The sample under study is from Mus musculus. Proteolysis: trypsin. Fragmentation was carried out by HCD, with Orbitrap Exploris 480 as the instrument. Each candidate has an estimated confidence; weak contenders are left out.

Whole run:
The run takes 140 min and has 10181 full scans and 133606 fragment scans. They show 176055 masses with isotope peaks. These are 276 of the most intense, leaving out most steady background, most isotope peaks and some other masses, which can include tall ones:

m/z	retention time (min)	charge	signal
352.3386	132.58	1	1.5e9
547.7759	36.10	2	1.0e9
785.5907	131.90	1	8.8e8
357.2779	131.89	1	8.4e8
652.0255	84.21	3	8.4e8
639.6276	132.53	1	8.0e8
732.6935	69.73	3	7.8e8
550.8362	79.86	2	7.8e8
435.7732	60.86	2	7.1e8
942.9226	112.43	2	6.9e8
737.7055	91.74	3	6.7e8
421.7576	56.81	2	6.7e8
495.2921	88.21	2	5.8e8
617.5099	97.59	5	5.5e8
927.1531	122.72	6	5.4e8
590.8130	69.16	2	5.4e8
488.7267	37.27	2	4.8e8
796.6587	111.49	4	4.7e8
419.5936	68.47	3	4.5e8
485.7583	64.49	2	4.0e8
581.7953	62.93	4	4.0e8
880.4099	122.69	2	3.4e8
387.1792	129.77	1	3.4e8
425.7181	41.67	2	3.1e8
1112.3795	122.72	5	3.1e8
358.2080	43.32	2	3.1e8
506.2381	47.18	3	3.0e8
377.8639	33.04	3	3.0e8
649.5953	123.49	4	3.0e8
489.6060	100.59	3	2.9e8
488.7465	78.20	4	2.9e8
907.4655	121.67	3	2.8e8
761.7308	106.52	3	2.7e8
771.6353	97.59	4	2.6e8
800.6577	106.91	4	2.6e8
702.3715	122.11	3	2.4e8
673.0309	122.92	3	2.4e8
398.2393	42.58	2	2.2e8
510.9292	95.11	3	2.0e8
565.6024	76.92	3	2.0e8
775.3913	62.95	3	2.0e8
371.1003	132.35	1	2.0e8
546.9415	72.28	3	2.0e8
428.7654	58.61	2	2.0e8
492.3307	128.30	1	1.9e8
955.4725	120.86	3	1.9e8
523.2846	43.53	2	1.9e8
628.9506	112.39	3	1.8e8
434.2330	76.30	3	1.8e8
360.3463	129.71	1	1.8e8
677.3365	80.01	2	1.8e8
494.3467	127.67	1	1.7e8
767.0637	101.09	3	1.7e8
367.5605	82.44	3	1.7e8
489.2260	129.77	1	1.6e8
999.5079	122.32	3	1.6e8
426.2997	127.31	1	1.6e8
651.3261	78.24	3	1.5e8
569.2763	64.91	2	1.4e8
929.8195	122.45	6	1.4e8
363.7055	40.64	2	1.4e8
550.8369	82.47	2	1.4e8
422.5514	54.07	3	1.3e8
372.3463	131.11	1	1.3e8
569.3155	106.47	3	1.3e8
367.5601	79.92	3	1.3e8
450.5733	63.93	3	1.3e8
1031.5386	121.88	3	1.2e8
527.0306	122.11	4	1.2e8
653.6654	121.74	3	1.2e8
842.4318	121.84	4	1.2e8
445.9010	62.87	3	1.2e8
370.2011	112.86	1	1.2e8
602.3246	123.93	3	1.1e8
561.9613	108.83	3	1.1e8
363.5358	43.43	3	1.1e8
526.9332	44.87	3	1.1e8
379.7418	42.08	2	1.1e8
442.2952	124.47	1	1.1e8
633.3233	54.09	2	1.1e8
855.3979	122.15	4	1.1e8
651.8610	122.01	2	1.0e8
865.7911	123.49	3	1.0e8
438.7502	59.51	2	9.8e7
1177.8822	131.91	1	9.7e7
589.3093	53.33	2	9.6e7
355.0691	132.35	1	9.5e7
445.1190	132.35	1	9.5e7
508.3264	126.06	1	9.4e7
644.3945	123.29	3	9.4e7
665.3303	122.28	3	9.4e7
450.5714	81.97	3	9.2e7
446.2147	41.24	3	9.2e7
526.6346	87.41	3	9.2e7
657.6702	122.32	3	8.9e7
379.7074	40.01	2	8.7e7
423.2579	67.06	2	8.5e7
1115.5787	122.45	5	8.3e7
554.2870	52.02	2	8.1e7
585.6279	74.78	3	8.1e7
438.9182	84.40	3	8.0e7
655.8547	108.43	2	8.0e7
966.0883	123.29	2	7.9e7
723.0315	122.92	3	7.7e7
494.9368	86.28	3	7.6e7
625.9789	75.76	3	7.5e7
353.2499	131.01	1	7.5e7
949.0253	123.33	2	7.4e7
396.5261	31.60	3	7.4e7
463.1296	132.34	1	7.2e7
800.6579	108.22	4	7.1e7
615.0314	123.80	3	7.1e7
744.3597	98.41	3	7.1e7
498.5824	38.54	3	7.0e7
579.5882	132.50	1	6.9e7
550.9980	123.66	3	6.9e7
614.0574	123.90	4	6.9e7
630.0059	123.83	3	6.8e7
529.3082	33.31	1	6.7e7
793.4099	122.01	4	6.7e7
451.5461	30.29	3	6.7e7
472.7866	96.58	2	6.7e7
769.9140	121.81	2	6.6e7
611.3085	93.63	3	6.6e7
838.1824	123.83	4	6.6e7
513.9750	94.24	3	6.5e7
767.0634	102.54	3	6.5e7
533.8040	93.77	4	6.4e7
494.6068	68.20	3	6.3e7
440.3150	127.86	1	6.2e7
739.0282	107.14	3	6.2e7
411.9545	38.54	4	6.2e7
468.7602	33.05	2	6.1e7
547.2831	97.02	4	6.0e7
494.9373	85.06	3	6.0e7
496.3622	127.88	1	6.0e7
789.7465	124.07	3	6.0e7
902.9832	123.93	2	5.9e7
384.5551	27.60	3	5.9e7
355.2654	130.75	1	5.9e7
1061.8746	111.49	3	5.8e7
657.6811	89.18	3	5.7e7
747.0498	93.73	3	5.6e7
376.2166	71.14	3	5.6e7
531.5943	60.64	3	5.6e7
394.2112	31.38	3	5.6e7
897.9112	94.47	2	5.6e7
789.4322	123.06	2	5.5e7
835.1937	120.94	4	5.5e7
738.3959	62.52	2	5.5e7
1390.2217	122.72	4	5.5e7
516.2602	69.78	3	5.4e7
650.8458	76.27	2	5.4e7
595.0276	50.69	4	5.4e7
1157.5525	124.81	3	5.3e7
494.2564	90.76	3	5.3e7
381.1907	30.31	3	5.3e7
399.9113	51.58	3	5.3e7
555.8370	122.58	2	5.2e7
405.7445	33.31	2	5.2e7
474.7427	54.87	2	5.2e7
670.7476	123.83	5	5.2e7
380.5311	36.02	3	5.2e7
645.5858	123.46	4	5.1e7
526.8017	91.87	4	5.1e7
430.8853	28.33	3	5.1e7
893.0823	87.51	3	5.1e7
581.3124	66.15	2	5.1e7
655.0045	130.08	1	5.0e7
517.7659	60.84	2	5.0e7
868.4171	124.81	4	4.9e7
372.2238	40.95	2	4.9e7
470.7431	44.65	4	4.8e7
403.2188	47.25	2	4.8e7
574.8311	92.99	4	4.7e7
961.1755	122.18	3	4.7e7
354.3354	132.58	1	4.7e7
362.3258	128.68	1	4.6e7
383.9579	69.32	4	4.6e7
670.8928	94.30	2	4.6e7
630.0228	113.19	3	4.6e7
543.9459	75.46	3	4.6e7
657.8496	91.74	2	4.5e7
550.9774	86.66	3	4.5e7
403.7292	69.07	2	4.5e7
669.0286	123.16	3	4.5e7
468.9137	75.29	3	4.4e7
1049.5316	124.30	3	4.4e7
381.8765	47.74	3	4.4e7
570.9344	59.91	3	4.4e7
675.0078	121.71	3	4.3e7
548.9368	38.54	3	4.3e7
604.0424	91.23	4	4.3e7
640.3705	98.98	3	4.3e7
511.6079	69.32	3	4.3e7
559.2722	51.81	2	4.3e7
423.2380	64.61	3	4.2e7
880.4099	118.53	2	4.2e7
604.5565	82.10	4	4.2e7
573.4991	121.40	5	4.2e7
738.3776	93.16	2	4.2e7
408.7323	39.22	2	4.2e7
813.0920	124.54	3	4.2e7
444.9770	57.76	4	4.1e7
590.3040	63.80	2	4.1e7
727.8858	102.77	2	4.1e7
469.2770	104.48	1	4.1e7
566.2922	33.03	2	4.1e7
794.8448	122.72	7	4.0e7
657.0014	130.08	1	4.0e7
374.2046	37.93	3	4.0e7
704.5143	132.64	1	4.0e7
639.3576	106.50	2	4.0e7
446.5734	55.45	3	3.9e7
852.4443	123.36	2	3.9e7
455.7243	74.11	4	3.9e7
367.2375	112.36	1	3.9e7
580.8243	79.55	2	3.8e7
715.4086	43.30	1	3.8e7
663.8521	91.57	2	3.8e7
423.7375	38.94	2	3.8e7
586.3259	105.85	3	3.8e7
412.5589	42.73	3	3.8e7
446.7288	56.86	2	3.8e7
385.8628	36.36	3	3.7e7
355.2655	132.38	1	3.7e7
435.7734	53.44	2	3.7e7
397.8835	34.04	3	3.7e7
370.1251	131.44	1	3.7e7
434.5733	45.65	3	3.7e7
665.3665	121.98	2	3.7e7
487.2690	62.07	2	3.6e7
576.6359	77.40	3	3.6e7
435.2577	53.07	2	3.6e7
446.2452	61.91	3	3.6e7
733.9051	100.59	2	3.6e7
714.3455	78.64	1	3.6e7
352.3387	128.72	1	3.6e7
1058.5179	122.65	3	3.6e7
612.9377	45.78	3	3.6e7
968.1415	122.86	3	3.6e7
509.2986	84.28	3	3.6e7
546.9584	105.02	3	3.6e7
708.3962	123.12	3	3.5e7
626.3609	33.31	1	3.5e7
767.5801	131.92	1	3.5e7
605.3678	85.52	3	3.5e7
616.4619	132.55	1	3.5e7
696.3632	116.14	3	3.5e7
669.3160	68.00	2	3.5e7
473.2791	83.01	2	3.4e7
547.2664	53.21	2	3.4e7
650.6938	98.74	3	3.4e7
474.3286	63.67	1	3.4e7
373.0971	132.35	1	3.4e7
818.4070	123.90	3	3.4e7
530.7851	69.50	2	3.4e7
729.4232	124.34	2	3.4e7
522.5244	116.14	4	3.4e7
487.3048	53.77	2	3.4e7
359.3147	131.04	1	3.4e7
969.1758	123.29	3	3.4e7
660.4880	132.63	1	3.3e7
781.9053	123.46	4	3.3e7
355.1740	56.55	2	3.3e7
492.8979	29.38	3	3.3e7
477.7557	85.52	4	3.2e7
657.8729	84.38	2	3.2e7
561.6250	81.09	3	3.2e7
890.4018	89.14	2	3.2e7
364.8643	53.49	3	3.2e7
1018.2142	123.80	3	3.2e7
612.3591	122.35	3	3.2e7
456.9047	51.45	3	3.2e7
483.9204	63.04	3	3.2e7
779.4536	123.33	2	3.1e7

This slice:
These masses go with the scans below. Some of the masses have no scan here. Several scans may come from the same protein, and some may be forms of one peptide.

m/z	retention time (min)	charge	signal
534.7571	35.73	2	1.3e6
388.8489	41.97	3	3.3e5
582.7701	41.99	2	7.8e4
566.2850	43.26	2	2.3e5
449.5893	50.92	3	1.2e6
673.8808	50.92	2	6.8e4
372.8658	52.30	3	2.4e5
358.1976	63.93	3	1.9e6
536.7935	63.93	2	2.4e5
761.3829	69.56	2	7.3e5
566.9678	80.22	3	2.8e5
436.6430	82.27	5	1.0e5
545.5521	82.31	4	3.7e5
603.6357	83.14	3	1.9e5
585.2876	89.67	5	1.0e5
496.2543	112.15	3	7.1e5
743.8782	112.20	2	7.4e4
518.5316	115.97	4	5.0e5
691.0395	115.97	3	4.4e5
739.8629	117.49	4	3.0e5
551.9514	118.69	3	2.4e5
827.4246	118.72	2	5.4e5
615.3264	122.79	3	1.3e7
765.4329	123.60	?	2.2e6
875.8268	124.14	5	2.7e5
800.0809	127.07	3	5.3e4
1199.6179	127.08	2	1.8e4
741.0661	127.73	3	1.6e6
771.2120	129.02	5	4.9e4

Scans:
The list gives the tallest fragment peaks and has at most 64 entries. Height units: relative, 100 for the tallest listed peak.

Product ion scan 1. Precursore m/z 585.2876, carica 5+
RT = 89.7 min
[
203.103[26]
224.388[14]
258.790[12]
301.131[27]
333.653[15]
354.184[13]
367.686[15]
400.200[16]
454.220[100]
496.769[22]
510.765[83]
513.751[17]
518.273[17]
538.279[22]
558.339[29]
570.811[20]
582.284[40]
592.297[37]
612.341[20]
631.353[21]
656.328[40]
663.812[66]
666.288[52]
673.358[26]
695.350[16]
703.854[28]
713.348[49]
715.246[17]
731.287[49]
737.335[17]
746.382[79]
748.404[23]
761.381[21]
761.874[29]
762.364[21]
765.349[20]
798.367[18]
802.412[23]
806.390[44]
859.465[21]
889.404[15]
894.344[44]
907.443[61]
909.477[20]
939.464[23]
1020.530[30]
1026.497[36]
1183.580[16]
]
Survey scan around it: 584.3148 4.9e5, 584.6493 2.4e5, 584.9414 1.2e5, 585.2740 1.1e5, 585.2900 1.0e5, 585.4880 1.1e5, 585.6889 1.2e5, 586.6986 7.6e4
Peptide candidates:
  NHREEALGLYQWVYHSHEDAQLAR | confident, 99%
Fragment assignments: 301.131 internal YH, 333.653 b5++, 400.200 internal VYH, 454.220 b8++, 510.765 b9++, 513.751 y9++, 558.339 y5+, 582.284 y10++, 592.297 b10++, 656.328 b11++, 663.812 y11++, 666.288 b5+, 673.358 y6+, 713.348 y12++, 737.335 b6+, 802.412 y7+, 806.390 y13++, 907.443 b8+, 939.464 y8+, 1020.530 b9+, 1026.497 y9+, 1183.580 b10+
Probable second peptide in the scan: KDDEENYLDLFSHK (3+), giving 518.273 y4+, 631.353 y5+, 731.287 b6+, 746.382 y6+, 859.465 y7+, 894.344 b7+

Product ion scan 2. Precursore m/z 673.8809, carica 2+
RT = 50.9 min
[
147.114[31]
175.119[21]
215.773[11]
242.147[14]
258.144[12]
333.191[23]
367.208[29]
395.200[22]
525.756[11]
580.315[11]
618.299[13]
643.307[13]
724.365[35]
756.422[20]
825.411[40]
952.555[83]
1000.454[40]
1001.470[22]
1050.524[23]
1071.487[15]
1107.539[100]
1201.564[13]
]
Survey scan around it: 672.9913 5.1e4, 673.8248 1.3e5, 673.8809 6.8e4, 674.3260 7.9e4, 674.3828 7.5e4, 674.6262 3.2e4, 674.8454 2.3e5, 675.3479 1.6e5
Peptide candidates:
  VSAHPVPLNTGVR | probable, 90%
Fragment assignments: 175.119 y1+, 258.144 b3+, 367.208 a4+, 395.200 b4+, 756.422 y7+, 952.555 y9+
Probable second peptide in the scan: LQGPQTSAEVYR (2+), giving 242.147 b2+, 724.365 y6+, 825.411 y7+, 1050.524 y9+, 1107.539 y10+

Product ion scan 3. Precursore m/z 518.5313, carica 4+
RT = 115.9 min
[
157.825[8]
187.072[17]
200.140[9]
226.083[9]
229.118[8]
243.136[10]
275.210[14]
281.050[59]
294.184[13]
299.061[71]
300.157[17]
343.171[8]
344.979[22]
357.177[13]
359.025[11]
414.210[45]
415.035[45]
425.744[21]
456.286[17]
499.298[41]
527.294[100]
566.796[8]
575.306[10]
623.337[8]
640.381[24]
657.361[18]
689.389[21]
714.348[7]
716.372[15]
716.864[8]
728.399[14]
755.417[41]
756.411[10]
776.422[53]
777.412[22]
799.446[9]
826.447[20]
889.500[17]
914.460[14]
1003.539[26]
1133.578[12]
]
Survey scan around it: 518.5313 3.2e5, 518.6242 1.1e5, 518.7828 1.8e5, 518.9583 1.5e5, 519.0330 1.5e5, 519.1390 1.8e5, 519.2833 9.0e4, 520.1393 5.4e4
Peptide candidates:
  ARDAILDALENLSGDELKK | confident, 99%
Fragment assignments: 187.072 internal DA, 229.118 internal LD, 243.136 internal LE, 275.210 y2+, 300.157 internal DAI, 343.171 b3+, 357.177 internal LEN, 414.210 b4+, 499.298 a5+, 527.294 b5+, 566.796 y10++, 623.337 y11++, 640.381 b6+, 689.389 y6+, 716.372 y13++, 755.417 b7+, 776.422 y7+, 826.447 b8+, 889.500 y8+, 1003.539 y9+
Probable second peptide in the scan: KVDIIADAAYSIFK (3+), giving 294.184 y2+, 456.286 b4+, 657.361 y5+, 728.399 y6+, 914.460 y8+

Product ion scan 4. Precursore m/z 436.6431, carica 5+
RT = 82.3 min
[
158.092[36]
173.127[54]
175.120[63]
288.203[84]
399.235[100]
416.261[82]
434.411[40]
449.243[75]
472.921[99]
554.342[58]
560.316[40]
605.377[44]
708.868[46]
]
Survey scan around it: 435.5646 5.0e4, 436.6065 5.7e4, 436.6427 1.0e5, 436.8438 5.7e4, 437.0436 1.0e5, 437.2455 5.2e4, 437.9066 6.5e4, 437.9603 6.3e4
Peptide candidates:
  AKETIKVPDHPEALSFQIR | probable, 90%
Fragment assignments: 158.092 y1-NH3+, 175.120 y1+, 288.203 y2+, 399.235 y3-NH3+, 416.261 y3+, 449.243 b12+++, 472.921 b13+++, 560.316 b10++

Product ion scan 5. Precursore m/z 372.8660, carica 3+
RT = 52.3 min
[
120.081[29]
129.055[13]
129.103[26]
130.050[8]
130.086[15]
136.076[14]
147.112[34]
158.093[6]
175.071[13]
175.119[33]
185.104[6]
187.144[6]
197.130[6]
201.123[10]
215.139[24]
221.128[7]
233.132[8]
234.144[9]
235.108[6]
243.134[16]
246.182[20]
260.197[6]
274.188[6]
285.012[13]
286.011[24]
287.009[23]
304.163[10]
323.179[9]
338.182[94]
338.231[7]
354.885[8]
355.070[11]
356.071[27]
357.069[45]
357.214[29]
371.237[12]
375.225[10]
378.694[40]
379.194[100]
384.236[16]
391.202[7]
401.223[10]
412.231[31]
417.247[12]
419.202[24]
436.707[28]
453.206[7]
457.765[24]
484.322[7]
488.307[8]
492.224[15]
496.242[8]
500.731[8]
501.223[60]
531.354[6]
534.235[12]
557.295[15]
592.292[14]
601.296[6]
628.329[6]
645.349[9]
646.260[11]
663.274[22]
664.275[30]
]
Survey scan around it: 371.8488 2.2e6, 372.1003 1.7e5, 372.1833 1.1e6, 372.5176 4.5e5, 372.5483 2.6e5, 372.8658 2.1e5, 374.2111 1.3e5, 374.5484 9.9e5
Peptide candidates:
  DSLRPMIER | probable, 90%
Fragment assignments: 158.093 y1-NH3+, 175.071 a2+, 175.119 y1+, 304.163 y2+, 323.179 y5++, 401.223 y6++, 417.247 y3+, 457.765 y7++, 645.349 y5+
Probable second peptide in the scan: KLEADALEVK (3+), giving 147.112 y1+, 246.182 y2+, 375.225 y3+, 488.307 y4+, 557.295 b5+, 628.329 b6+

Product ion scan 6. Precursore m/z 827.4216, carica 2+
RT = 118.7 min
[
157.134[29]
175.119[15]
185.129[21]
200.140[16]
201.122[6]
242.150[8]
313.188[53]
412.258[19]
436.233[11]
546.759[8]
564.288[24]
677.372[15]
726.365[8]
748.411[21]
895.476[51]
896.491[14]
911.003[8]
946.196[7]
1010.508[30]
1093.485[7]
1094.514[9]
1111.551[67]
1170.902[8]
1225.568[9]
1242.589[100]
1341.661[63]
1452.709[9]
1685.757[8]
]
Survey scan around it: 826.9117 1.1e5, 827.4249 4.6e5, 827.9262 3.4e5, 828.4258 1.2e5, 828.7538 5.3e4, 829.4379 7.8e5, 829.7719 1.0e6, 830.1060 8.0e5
Peptide candidates:
  ALQVMTDFAIQFNR | confident, 99%
Fragment assignments: 157.134 a2+, 175.119 y1+, 185.129 b2+, 242.150 internal LQ, 313.188 b3+, 412.258 b4+, 436.233 y3+, 564.288 y4+, 677.372 y5+, 726.365 y12-H2O++, 748.411 y6+, 895.476 y7+, 1010.508 y8+, 1094.514 y9-NH3+, 1111.551 y9+, 1225.568 y10-NH3+, 1242.589 y10+, 1341.661 y11+, 1452.709 y12-NH3+

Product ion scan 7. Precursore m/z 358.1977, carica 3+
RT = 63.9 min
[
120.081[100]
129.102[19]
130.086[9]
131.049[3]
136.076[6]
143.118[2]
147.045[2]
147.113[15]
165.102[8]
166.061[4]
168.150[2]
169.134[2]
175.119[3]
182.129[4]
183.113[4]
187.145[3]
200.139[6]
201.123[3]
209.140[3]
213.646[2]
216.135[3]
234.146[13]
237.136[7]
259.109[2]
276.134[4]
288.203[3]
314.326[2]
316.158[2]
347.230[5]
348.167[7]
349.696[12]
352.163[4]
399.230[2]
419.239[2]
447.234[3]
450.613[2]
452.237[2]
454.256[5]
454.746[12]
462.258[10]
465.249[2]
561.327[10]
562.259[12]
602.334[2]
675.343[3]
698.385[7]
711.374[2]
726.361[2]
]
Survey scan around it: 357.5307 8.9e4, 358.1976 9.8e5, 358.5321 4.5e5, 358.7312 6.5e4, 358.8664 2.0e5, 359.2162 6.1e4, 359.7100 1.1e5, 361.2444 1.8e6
Peptide candidates:
  FQVHVDISK | confident, 99%
Fragment assignments: 120.081 immonium F, 129.102 y1-H2O+, 130.086 y1-NH3+, 147.113 y1+, 183.113 internal IS-H2O, 201.123 internal IS, 209.140 internal VH-CO, 216.135 y2-H2O+, 234.146 y2+, 237.136 internal VH, 259.109 b2-NH3+, 276.134 b2+, 347.230 y3+, 349.696 y6++, 352.163 internal HVD, 399.230 y7++, 454.256 y8-H2O++, 454.746 y8-NH3++, 462.258 y4+, 465.249 internal HVDI, 561.327 y5+, 698.385 y6+, 726.361 b6+

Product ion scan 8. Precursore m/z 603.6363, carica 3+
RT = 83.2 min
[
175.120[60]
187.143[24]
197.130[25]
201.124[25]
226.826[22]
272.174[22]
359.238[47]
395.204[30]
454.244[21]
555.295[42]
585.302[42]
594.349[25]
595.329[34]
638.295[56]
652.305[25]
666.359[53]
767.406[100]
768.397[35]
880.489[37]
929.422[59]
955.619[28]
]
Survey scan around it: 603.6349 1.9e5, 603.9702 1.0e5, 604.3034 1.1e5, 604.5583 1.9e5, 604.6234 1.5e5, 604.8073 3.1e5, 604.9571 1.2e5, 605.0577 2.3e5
Peptide candidates:
  SGHIQDYQITASSVFR | probable, 90%
Fragment assignments: 175.120 y1+, 395.204 b4+, 595.329 y5+, 638.295 b6+, 666.359 y6+, 767.406 y7+, 880.489 y8+, 929.422 b8+

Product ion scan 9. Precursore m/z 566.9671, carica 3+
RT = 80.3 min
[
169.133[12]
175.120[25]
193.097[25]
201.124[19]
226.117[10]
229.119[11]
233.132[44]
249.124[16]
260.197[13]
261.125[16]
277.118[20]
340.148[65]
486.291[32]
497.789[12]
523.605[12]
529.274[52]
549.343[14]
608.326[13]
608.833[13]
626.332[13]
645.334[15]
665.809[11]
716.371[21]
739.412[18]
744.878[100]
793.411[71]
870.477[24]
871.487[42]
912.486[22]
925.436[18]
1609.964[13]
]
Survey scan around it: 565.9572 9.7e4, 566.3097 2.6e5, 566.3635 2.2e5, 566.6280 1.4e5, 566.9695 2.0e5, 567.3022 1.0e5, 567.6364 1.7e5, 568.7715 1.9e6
Peptide candidates:
  IPGTDRFPGINENLR | confident, 99%
Fragment assignments: 175.120 y1+, 529.274 y14+++, 608.326 y10++, 608.833 y10++ isotope, 645.334 y5+, 716.371 y12++, 744.878 y13++, 793.411 y14++, 912.486 y8+

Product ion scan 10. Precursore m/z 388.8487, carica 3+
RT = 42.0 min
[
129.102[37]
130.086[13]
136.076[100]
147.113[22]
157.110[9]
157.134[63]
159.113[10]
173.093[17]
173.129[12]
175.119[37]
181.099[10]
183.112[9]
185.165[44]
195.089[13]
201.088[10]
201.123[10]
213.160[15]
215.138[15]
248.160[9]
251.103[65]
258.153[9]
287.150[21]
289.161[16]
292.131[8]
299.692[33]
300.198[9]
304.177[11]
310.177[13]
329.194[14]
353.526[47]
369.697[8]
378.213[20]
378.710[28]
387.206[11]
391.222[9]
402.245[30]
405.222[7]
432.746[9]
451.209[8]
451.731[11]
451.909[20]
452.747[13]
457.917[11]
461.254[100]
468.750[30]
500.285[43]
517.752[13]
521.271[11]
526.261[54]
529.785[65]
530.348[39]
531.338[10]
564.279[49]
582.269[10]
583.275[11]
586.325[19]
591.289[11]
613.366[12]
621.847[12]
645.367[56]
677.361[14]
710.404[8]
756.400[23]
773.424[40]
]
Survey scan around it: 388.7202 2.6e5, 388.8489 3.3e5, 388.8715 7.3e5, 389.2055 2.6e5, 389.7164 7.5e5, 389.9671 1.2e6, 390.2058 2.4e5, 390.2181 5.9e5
Peptide candidates:
  FRYDDGTYK | probable, 90%
Fragment assignments: 129.102 y1-H2O+, 130.086 y1-NH3+, 136.076 immonium Y, 147.113 y1+, 287.150 b2-NH3+, 304.177 b2+, 310.177 y2+, 582.269 b4+, 583.275 y5+

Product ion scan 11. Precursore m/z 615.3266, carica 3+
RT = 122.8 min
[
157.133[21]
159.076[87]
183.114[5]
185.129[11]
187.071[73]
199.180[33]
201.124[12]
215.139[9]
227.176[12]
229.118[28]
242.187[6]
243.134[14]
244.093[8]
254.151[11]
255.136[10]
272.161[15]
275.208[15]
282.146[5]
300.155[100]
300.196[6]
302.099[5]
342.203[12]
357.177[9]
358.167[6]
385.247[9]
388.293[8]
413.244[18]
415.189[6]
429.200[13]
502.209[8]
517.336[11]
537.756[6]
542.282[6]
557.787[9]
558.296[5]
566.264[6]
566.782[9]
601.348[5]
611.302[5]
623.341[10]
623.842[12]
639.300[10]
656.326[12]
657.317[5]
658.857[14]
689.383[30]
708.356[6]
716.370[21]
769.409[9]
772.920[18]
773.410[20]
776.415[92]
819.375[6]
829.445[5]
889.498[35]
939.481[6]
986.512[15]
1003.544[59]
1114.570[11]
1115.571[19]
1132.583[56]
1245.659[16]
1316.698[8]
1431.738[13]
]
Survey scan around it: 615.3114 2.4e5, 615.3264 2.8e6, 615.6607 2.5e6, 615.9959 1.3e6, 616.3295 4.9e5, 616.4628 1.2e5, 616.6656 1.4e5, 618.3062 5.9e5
Against scan 3, the neutral mass is about 227.14 Da lighter. The peaks in common include that scan's y2+, y6+, y7+, y8+, y9+, y11++ and y13++. Moved by the same mass: scan 3's b4+ to 187.071 (b2+ here), b5+ to 300.155 (b3+ here), b6+ to 413.244 (b4+ here).
Peptide candidates:
  DAILDALENLSGDELKK | confident, 99%
Fragment assignments: 157.133 internal AI-CO, 159.076 a2+, 183.114 internal LS-H2O, 185.129 internal AI, 187.071 b2+, 199.180 internal IL-CO, 201.124 internal LS, 215.139 internal LE-CO, 227.176 internal IL, 229.118 internal LD, 242.187 internal LK, 243.134 internal LE, 244.093 internal EN, 272.161 a3+, 275.208 y2+, 282.146 b3-H2O+, 300.155 b3+, 302.099 internal GDE, 342.203 internal ILD, 357.177 internal LEN, 385.247 a4+, 388.293 y3+, 413.244 b4+, 429.200 internal DALE, 517.336 y4+, 557.787 y10-H2O++, 623.341 y11++, 623.842 y11++ isotope, 658.857 y12++, 689.383 y6+, 716.370 y13++, 772.920 y14++, 776.415 y7+, 889.498 y8+, 986.512 y9-NH3+, 1003.544 y9+, 1114.570 y10-H2O+, 1115.571 y10-NH3+, 1132.583 y10+, 1245.659 y11+, 1316.698 y12+, 1431.738 y13+

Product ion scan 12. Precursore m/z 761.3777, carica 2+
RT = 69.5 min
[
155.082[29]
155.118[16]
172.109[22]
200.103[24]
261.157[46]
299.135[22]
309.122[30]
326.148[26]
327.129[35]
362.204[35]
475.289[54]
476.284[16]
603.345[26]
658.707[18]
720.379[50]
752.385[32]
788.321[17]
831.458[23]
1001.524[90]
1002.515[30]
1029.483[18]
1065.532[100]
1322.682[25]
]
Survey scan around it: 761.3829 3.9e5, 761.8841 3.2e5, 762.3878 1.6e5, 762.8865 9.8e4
Peptide candidates:
  QAGSISM(+15.99)DLQLTNK | probable, 90%
Fragment assignments: 172.109 a2+, 200.103 b2+, 261.157 y2+, 326.148 b4-H2O+, 327.129 b4-NH3+, 362.204 y3+, 475.289 y4+, 603.345 y5+, 752.385 precursor-H2O++, 788.321 b8-H2O+, 831.458 y7+, 1001.524 y9-CH4SO+, 1029.483 b10-H2O+, 1065.532 y9+, 1322.682 y12+

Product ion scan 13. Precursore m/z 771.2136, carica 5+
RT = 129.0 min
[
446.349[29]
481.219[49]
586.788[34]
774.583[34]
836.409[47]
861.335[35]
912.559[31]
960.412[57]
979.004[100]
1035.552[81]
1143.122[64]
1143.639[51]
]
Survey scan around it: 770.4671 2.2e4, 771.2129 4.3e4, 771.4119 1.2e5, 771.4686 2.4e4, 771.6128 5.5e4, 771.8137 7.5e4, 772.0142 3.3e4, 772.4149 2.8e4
Peptide candidates:
  M(+15.99)DQEAVGNVVLLALVTLISVVQNAFFAHKVEHESK | possible, 60%
Fragment assignments: 836.409 y14++, 861.335 b8+, 960.412 b9+, 979.004 y17++, 1035.552 y18++

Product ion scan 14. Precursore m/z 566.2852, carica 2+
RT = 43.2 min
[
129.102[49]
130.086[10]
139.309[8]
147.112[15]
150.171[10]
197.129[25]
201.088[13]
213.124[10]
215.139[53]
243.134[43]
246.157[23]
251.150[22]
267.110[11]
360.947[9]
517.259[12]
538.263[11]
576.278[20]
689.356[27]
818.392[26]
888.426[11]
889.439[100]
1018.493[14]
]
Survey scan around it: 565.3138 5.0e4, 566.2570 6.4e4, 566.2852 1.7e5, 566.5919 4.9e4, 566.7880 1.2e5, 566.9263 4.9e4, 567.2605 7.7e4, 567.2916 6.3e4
Peptide candidates:
  LEAELQSDAR | confident, 99%
Fragment assignments: 201.088 internal EA, 215.139 a2+, 243.134 b2+, 246.157 y2+, 576.278 y5+, 689.356 y6+, 818.392 y7+, 889.439 y8+, 1018.493 y9+

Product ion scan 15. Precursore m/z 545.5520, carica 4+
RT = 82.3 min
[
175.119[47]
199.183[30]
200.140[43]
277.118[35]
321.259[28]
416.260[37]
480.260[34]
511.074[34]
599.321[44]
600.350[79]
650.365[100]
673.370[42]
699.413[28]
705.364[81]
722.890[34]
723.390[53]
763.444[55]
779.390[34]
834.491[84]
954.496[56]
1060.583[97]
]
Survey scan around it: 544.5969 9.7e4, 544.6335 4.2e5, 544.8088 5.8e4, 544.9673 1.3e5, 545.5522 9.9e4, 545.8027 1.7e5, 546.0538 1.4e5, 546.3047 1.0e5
Peptide candidates:
  AKETIKVPDHPEALSFQIR | confident, 99%
Fragment assignments: 175.119 y1+, 200.140 b2+, 416.260 y3+, 599.321 y10++, 650.365 y5+, 673.370 b12++, 705.364 y12++, 763.444 y6+, 834.491 y7+, 1060.583 y9+

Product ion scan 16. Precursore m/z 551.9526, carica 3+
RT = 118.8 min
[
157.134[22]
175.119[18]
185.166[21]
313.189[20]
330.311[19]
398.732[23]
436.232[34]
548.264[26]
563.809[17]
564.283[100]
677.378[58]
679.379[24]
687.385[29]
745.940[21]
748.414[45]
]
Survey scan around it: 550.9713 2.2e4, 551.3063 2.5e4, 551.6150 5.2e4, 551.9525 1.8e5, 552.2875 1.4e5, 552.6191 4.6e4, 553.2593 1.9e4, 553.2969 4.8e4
Same neutral mass as scan 6, at another charge and at about the same time. Recurring here: scan 6's b3+, y1+, y3+, y4+, y5+ and y6+.
Peptide candidates:
  ALQVMTDFAIQFNR | probable, 90%
Fragment assignments: 157.134 a2+, 175.119 y1+, 313.189 b3+, 436.232 y3+, 564.283 y4+, 677.378 y5+, 748.414 y6+

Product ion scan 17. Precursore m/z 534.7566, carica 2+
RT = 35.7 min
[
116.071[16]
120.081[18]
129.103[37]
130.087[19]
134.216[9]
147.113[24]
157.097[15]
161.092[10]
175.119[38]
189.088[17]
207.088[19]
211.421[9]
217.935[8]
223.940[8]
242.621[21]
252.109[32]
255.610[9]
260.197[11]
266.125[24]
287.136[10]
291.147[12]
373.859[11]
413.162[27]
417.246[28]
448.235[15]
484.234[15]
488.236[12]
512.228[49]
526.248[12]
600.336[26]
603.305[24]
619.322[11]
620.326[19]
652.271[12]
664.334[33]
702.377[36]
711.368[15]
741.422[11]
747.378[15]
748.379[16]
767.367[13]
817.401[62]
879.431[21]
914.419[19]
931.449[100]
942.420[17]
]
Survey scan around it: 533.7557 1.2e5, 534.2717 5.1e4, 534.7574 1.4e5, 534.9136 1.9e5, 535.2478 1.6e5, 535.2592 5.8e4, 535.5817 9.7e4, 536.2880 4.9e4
Peptide candidates:
  HNDVADLER | confident, 99%
Fragment assignments: 175.119 y1+, 252.109 b2+, 287.136 y2-NH3+, 417.246 y3+, 526.248 precursor-NH3++, 603.305 y5+, 652.271 b6+, 702.377 y6+, 817.401 y7+, 914.419 y8-NH3+, 931.449 y8+

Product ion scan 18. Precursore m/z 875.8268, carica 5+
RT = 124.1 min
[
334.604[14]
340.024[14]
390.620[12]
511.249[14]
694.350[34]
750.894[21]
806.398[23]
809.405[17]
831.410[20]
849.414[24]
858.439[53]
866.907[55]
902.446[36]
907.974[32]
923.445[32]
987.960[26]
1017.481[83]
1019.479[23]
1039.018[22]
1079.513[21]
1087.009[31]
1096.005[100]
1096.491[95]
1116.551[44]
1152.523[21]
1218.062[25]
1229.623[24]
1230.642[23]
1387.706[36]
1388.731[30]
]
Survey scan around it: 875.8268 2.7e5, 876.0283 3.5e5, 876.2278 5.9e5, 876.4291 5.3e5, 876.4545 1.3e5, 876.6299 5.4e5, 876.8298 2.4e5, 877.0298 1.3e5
Peptide candidates:
  FEESKEVAETSMHNLLETDIEQVSQLSALVDAQLDYHR | probable, 90%
Fragment assignments: 694.350 y12++, 750.894 y13++, 806.398 y14-NH3++, 831.410 y6+, 849.414 b7+, 858.439 y15++, 866.907 b15++, 902.446 y7+, 907.974 y16++, 923.445 b16++, 987.960 b17++, 1017.481 y8+, 1087.009 b19-H2O++, 1096.005 b19++, 1116.551 y9+, 1152.523 b20++, 1229.623 y10+, 1387.706 y12+

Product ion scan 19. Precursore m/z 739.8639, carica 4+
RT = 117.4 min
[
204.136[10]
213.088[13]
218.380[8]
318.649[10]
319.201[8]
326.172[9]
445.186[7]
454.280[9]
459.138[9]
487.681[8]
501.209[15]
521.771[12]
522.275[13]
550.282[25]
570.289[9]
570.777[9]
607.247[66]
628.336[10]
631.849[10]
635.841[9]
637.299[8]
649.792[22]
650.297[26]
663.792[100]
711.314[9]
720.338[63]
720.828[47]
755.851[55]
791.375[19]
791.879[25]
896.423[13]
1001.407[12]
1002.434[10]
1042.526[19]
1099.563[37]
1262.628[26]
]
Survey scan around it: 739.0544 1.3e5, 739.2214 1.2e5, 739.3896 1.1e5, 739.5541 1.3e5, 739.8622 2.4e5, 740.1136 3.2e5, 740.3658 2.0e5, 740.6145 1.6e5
Peptide candidates:
  HVFDHYSDPDLLAALYGPDFTQHLGK | probable, 90%
Fragment assignments: 204.136 y2+, 213.088 internal DP, 318.649 b5++, 326.172 internal PDL, 454.280 y4+, 501.209 b8++, 521.771 y9++, 522.275 y9++ isotope, 550.282 y10++, 607.247 b10++, 663.792 b11++, 711.314 b12-H2O++, 720.338 b12++, 755.851 b13++, 791.375 b14++, 791.879 b14++ isotope, 1001.407 b8+, 1042.526 y9+, 1099.563 y10+, 1262.628 y11+

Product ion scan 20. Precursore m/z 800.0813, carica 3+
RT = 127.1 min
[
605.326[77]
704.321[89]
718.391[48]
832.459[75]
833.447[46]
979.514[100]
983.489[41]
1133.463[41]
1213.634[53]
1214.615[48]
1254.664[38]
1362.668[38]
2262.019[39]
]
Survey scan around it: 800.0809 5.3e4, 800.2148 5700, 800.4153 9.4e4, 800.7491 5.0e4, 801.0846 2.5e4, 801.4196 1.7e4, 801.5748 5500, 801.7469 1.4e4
Peptide candidates:
  MPFAWAPISLASFFNISTLER | probable, 90%
Fragment assignments: 605.326 y5+, 704.321 b6+, 832.459 y7+, 979.514 y8+, 983.489 b9-H2O+, 1213.634 y10+

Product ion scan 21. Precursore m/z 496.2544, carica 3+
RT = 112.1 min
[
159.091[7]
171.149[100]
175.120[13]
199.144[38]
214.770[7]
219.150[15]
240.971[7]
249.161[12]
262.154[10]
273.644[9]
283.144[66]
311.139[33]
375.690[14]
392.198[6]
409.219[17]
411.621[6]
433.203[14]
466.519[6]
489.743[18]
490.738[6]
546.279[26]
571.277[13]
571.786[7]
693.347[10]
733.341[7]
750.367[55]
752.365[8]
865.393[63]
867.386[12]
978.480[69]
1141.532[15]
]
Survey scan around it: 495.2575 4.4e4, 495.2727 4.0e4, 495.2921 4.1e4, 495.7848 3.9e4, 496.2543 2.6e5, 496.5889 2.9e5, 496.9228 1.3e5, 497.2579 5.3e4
Peptide candidates:
  VVFYLDGFHFSR | confident, 99%
Fragment assignments: 171.149 a2+, 175.120 y1+, 199.144 b2+, 262.154 y2+, 273.644 y4++, 283.144 internal FY-CO, 311.139 internal FY, 375.690 y6++, 392.198 y3-NH3+, 409.219 y3+, 433.203 y7++, 489.743 y8++, 546.279 y4+, 571.277 y9++, 693.347 y5+, 733.341 y6-NH3+, 750.367 y6+, 865.393 y7+, 978.480 y8+, 1141.532 y9+

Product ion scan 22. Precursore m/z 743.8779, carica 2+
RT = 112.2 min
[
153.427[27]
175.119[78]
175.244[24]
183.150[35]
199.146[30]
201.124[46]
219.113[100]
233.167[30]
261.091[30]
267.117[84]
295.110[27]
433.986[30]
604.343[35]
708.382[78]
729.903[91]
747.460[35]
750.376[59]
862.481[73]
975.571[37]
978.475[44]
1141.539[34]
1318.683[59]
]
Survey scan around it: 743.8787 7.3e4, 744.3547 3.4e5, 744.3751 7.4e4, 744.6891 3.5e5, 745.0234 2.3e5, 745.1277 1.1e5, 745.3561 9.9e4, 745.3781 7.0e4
Same neutral mass as scan 21, in a different charge state and at about the same time. Recurring here: that scan's b2+, y1+, y6+, y8+ and y9+.
Peptide candidates:
  VVFYLDGFHFSR | probable, 90%
Fragment assignments: 175.119 y1+, 199.146 b2+, 604.343 b5-H2O+, 750.376 y6+, 978.475 y8+, 1141.539 y9+

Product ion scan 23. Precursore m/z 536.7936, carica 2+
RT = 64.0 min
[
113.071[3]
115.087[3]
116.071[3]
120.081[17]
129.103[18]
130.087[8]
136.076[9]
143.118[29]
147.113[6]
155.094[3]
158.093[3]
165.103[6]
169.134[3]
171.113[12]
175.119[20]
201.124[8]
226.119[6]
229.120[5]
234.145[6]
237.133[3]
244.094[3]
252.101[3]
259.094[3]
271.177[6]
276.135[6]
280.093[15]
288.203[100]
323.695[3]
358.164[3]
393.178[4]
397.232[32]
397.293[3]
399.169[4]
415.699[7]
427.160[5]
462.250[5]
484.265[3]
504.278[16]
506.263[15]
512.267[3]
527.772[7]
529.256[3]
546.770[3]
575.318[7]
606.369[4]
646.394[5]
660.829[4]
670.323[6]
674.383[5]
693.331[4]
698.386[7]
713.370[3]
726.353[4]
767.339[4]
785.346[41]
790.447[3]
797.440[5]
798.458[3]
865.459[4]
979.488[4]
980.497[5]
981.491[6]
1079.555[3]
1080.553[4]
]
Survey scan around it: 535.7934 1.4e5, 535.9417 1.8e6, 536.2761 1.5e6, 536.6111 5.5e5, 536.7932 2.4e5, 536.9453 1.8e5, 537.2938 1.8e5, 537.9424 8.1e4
The same neutral mass as scan 7, at another charge and at about the same time. The peaks in common include that scan's b2+, b6+, y1+, y2+, y4+ and y6+.
Peptide candidates:
  FQVHVDISK | probable, 90%
Fragment assignments: 120.081 immonium F, 129.103 y1-H2O+, 130.087 y1-NH3+, 147.113 y1+, 234.145 y2+, 276.135 b2+, 462.250 y4+, 484.265 a4+, 512.267 b4+, 698.386 y6+, 726.353 b6+, 797.440 y7+

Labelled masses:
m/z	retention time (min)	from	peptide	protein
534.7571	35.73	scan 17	HNDVADLER	Sptlc1
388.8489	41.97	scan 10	FRYDDGTYK	Prex1
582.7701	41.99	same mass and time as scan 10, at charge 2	FRYDDGTYK	Prex1
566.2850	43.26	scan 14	LEAELQSDAR	Nmi
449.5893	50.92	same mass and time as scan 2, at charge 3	VSAHPVPLNTGVR	Nmi
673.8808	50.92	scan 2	VSAHPVPLNTGVR	Nmi
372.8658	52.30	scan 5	DSLRPMIER	Dock8
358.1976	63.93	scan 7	FQVHVDISK	Nmi
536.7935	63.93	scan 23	FQVHVDISK	Nmi
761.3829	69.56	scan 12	QAGSISM(+15.99)DLQLTNK	Ap1b1
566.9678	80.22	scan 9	IPGTDRFPGINENLR	Dock8
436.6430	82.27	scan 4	AKETIKVPDHPEALSFQIR	Prex1
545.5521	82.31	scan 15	AKETIKVPDHPEALSFQIR	Prex1
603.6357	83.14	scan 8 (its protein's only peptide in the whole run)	SGHIQDYQITASSVFR	Edil3 (rests on one peptide)
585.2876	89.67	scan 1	NHREEALGLYQWVYHSHEDAQLAR	Prex1
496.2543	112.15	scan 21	VVFYLDGFHFSR	Prex1
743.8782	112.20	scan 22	VVFYLDGFHFSR	Prex1
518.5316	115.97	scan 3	ARDAILDALENLSGDELKK	Pycard
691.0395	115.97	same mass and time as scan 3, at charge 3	ARDAILDALENLSGDELKK	Pycard
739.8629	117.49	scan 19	HVFDHYSDPDLLAALYGPDFTQHLGK	Tnfaip8l2
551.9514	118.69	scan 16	ALQVMTDFAIQFNR	Ap1b1
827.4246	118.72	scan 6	ALQVMTDFAIQFNR	Ap1b1
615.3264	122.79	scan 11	DAILDALENLSGDELKK	Pycard
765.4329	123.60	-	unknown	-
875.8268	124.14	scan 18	FEESKEVAETSMHNLLETDIEQVSQLSALVDAQLDYHR	Sh3gl1
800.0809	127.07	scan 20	MPFAWAPISLASFFNISTLER	Dock8
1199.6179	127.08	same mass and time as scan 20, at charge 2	MPFAWAPISLASFFNISTLER	Dock8
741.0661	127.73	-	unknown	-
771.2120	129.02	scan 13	M(+15.99)DQEAVGNVVLLALVTLISVVQNAFFAHKVEHESK (uncertain)	Alox5ap, if the peptide is right

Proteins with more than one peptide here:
- Scans 1, 4, 10, 15, 21 and 22: 4 peptides of Phosphatidylinositol 3,4,5-trisphosphate-dependent Rac exchanger 1 protein (Prex1, Q69ZK0). These scans cover residues 489-497, 701-719, 771-794 and 1430-1441 of its 1650 residues.
- Scans 2, 7, 14 and 23: 3 peptides of N-myc-interactor (Nmi, O35309). These scans cover residues 48-57 and 136-157 of its 314 residues.
- Scans 3 and 11: 2 peptides of Apoptosis-associated speck-like protein containing a CARD (Pycard, Q9EPB4). These scans cover residues 4-22 of its 193 residues.
- Scans 5, 9 and 20: 3 peptides of Dedicator of cytokinesis protein 8 (Dock8, Q8C147). These scans cover residues 400-420, 1384-1398 and 2056-2064 of its 2100 residues.
- Scans 6, 12 and 16: 2 peptides of AP-1 complex subunit beta-1 (Ap1b1, O35643). These scans cover residues 738-765 of its 943 residues.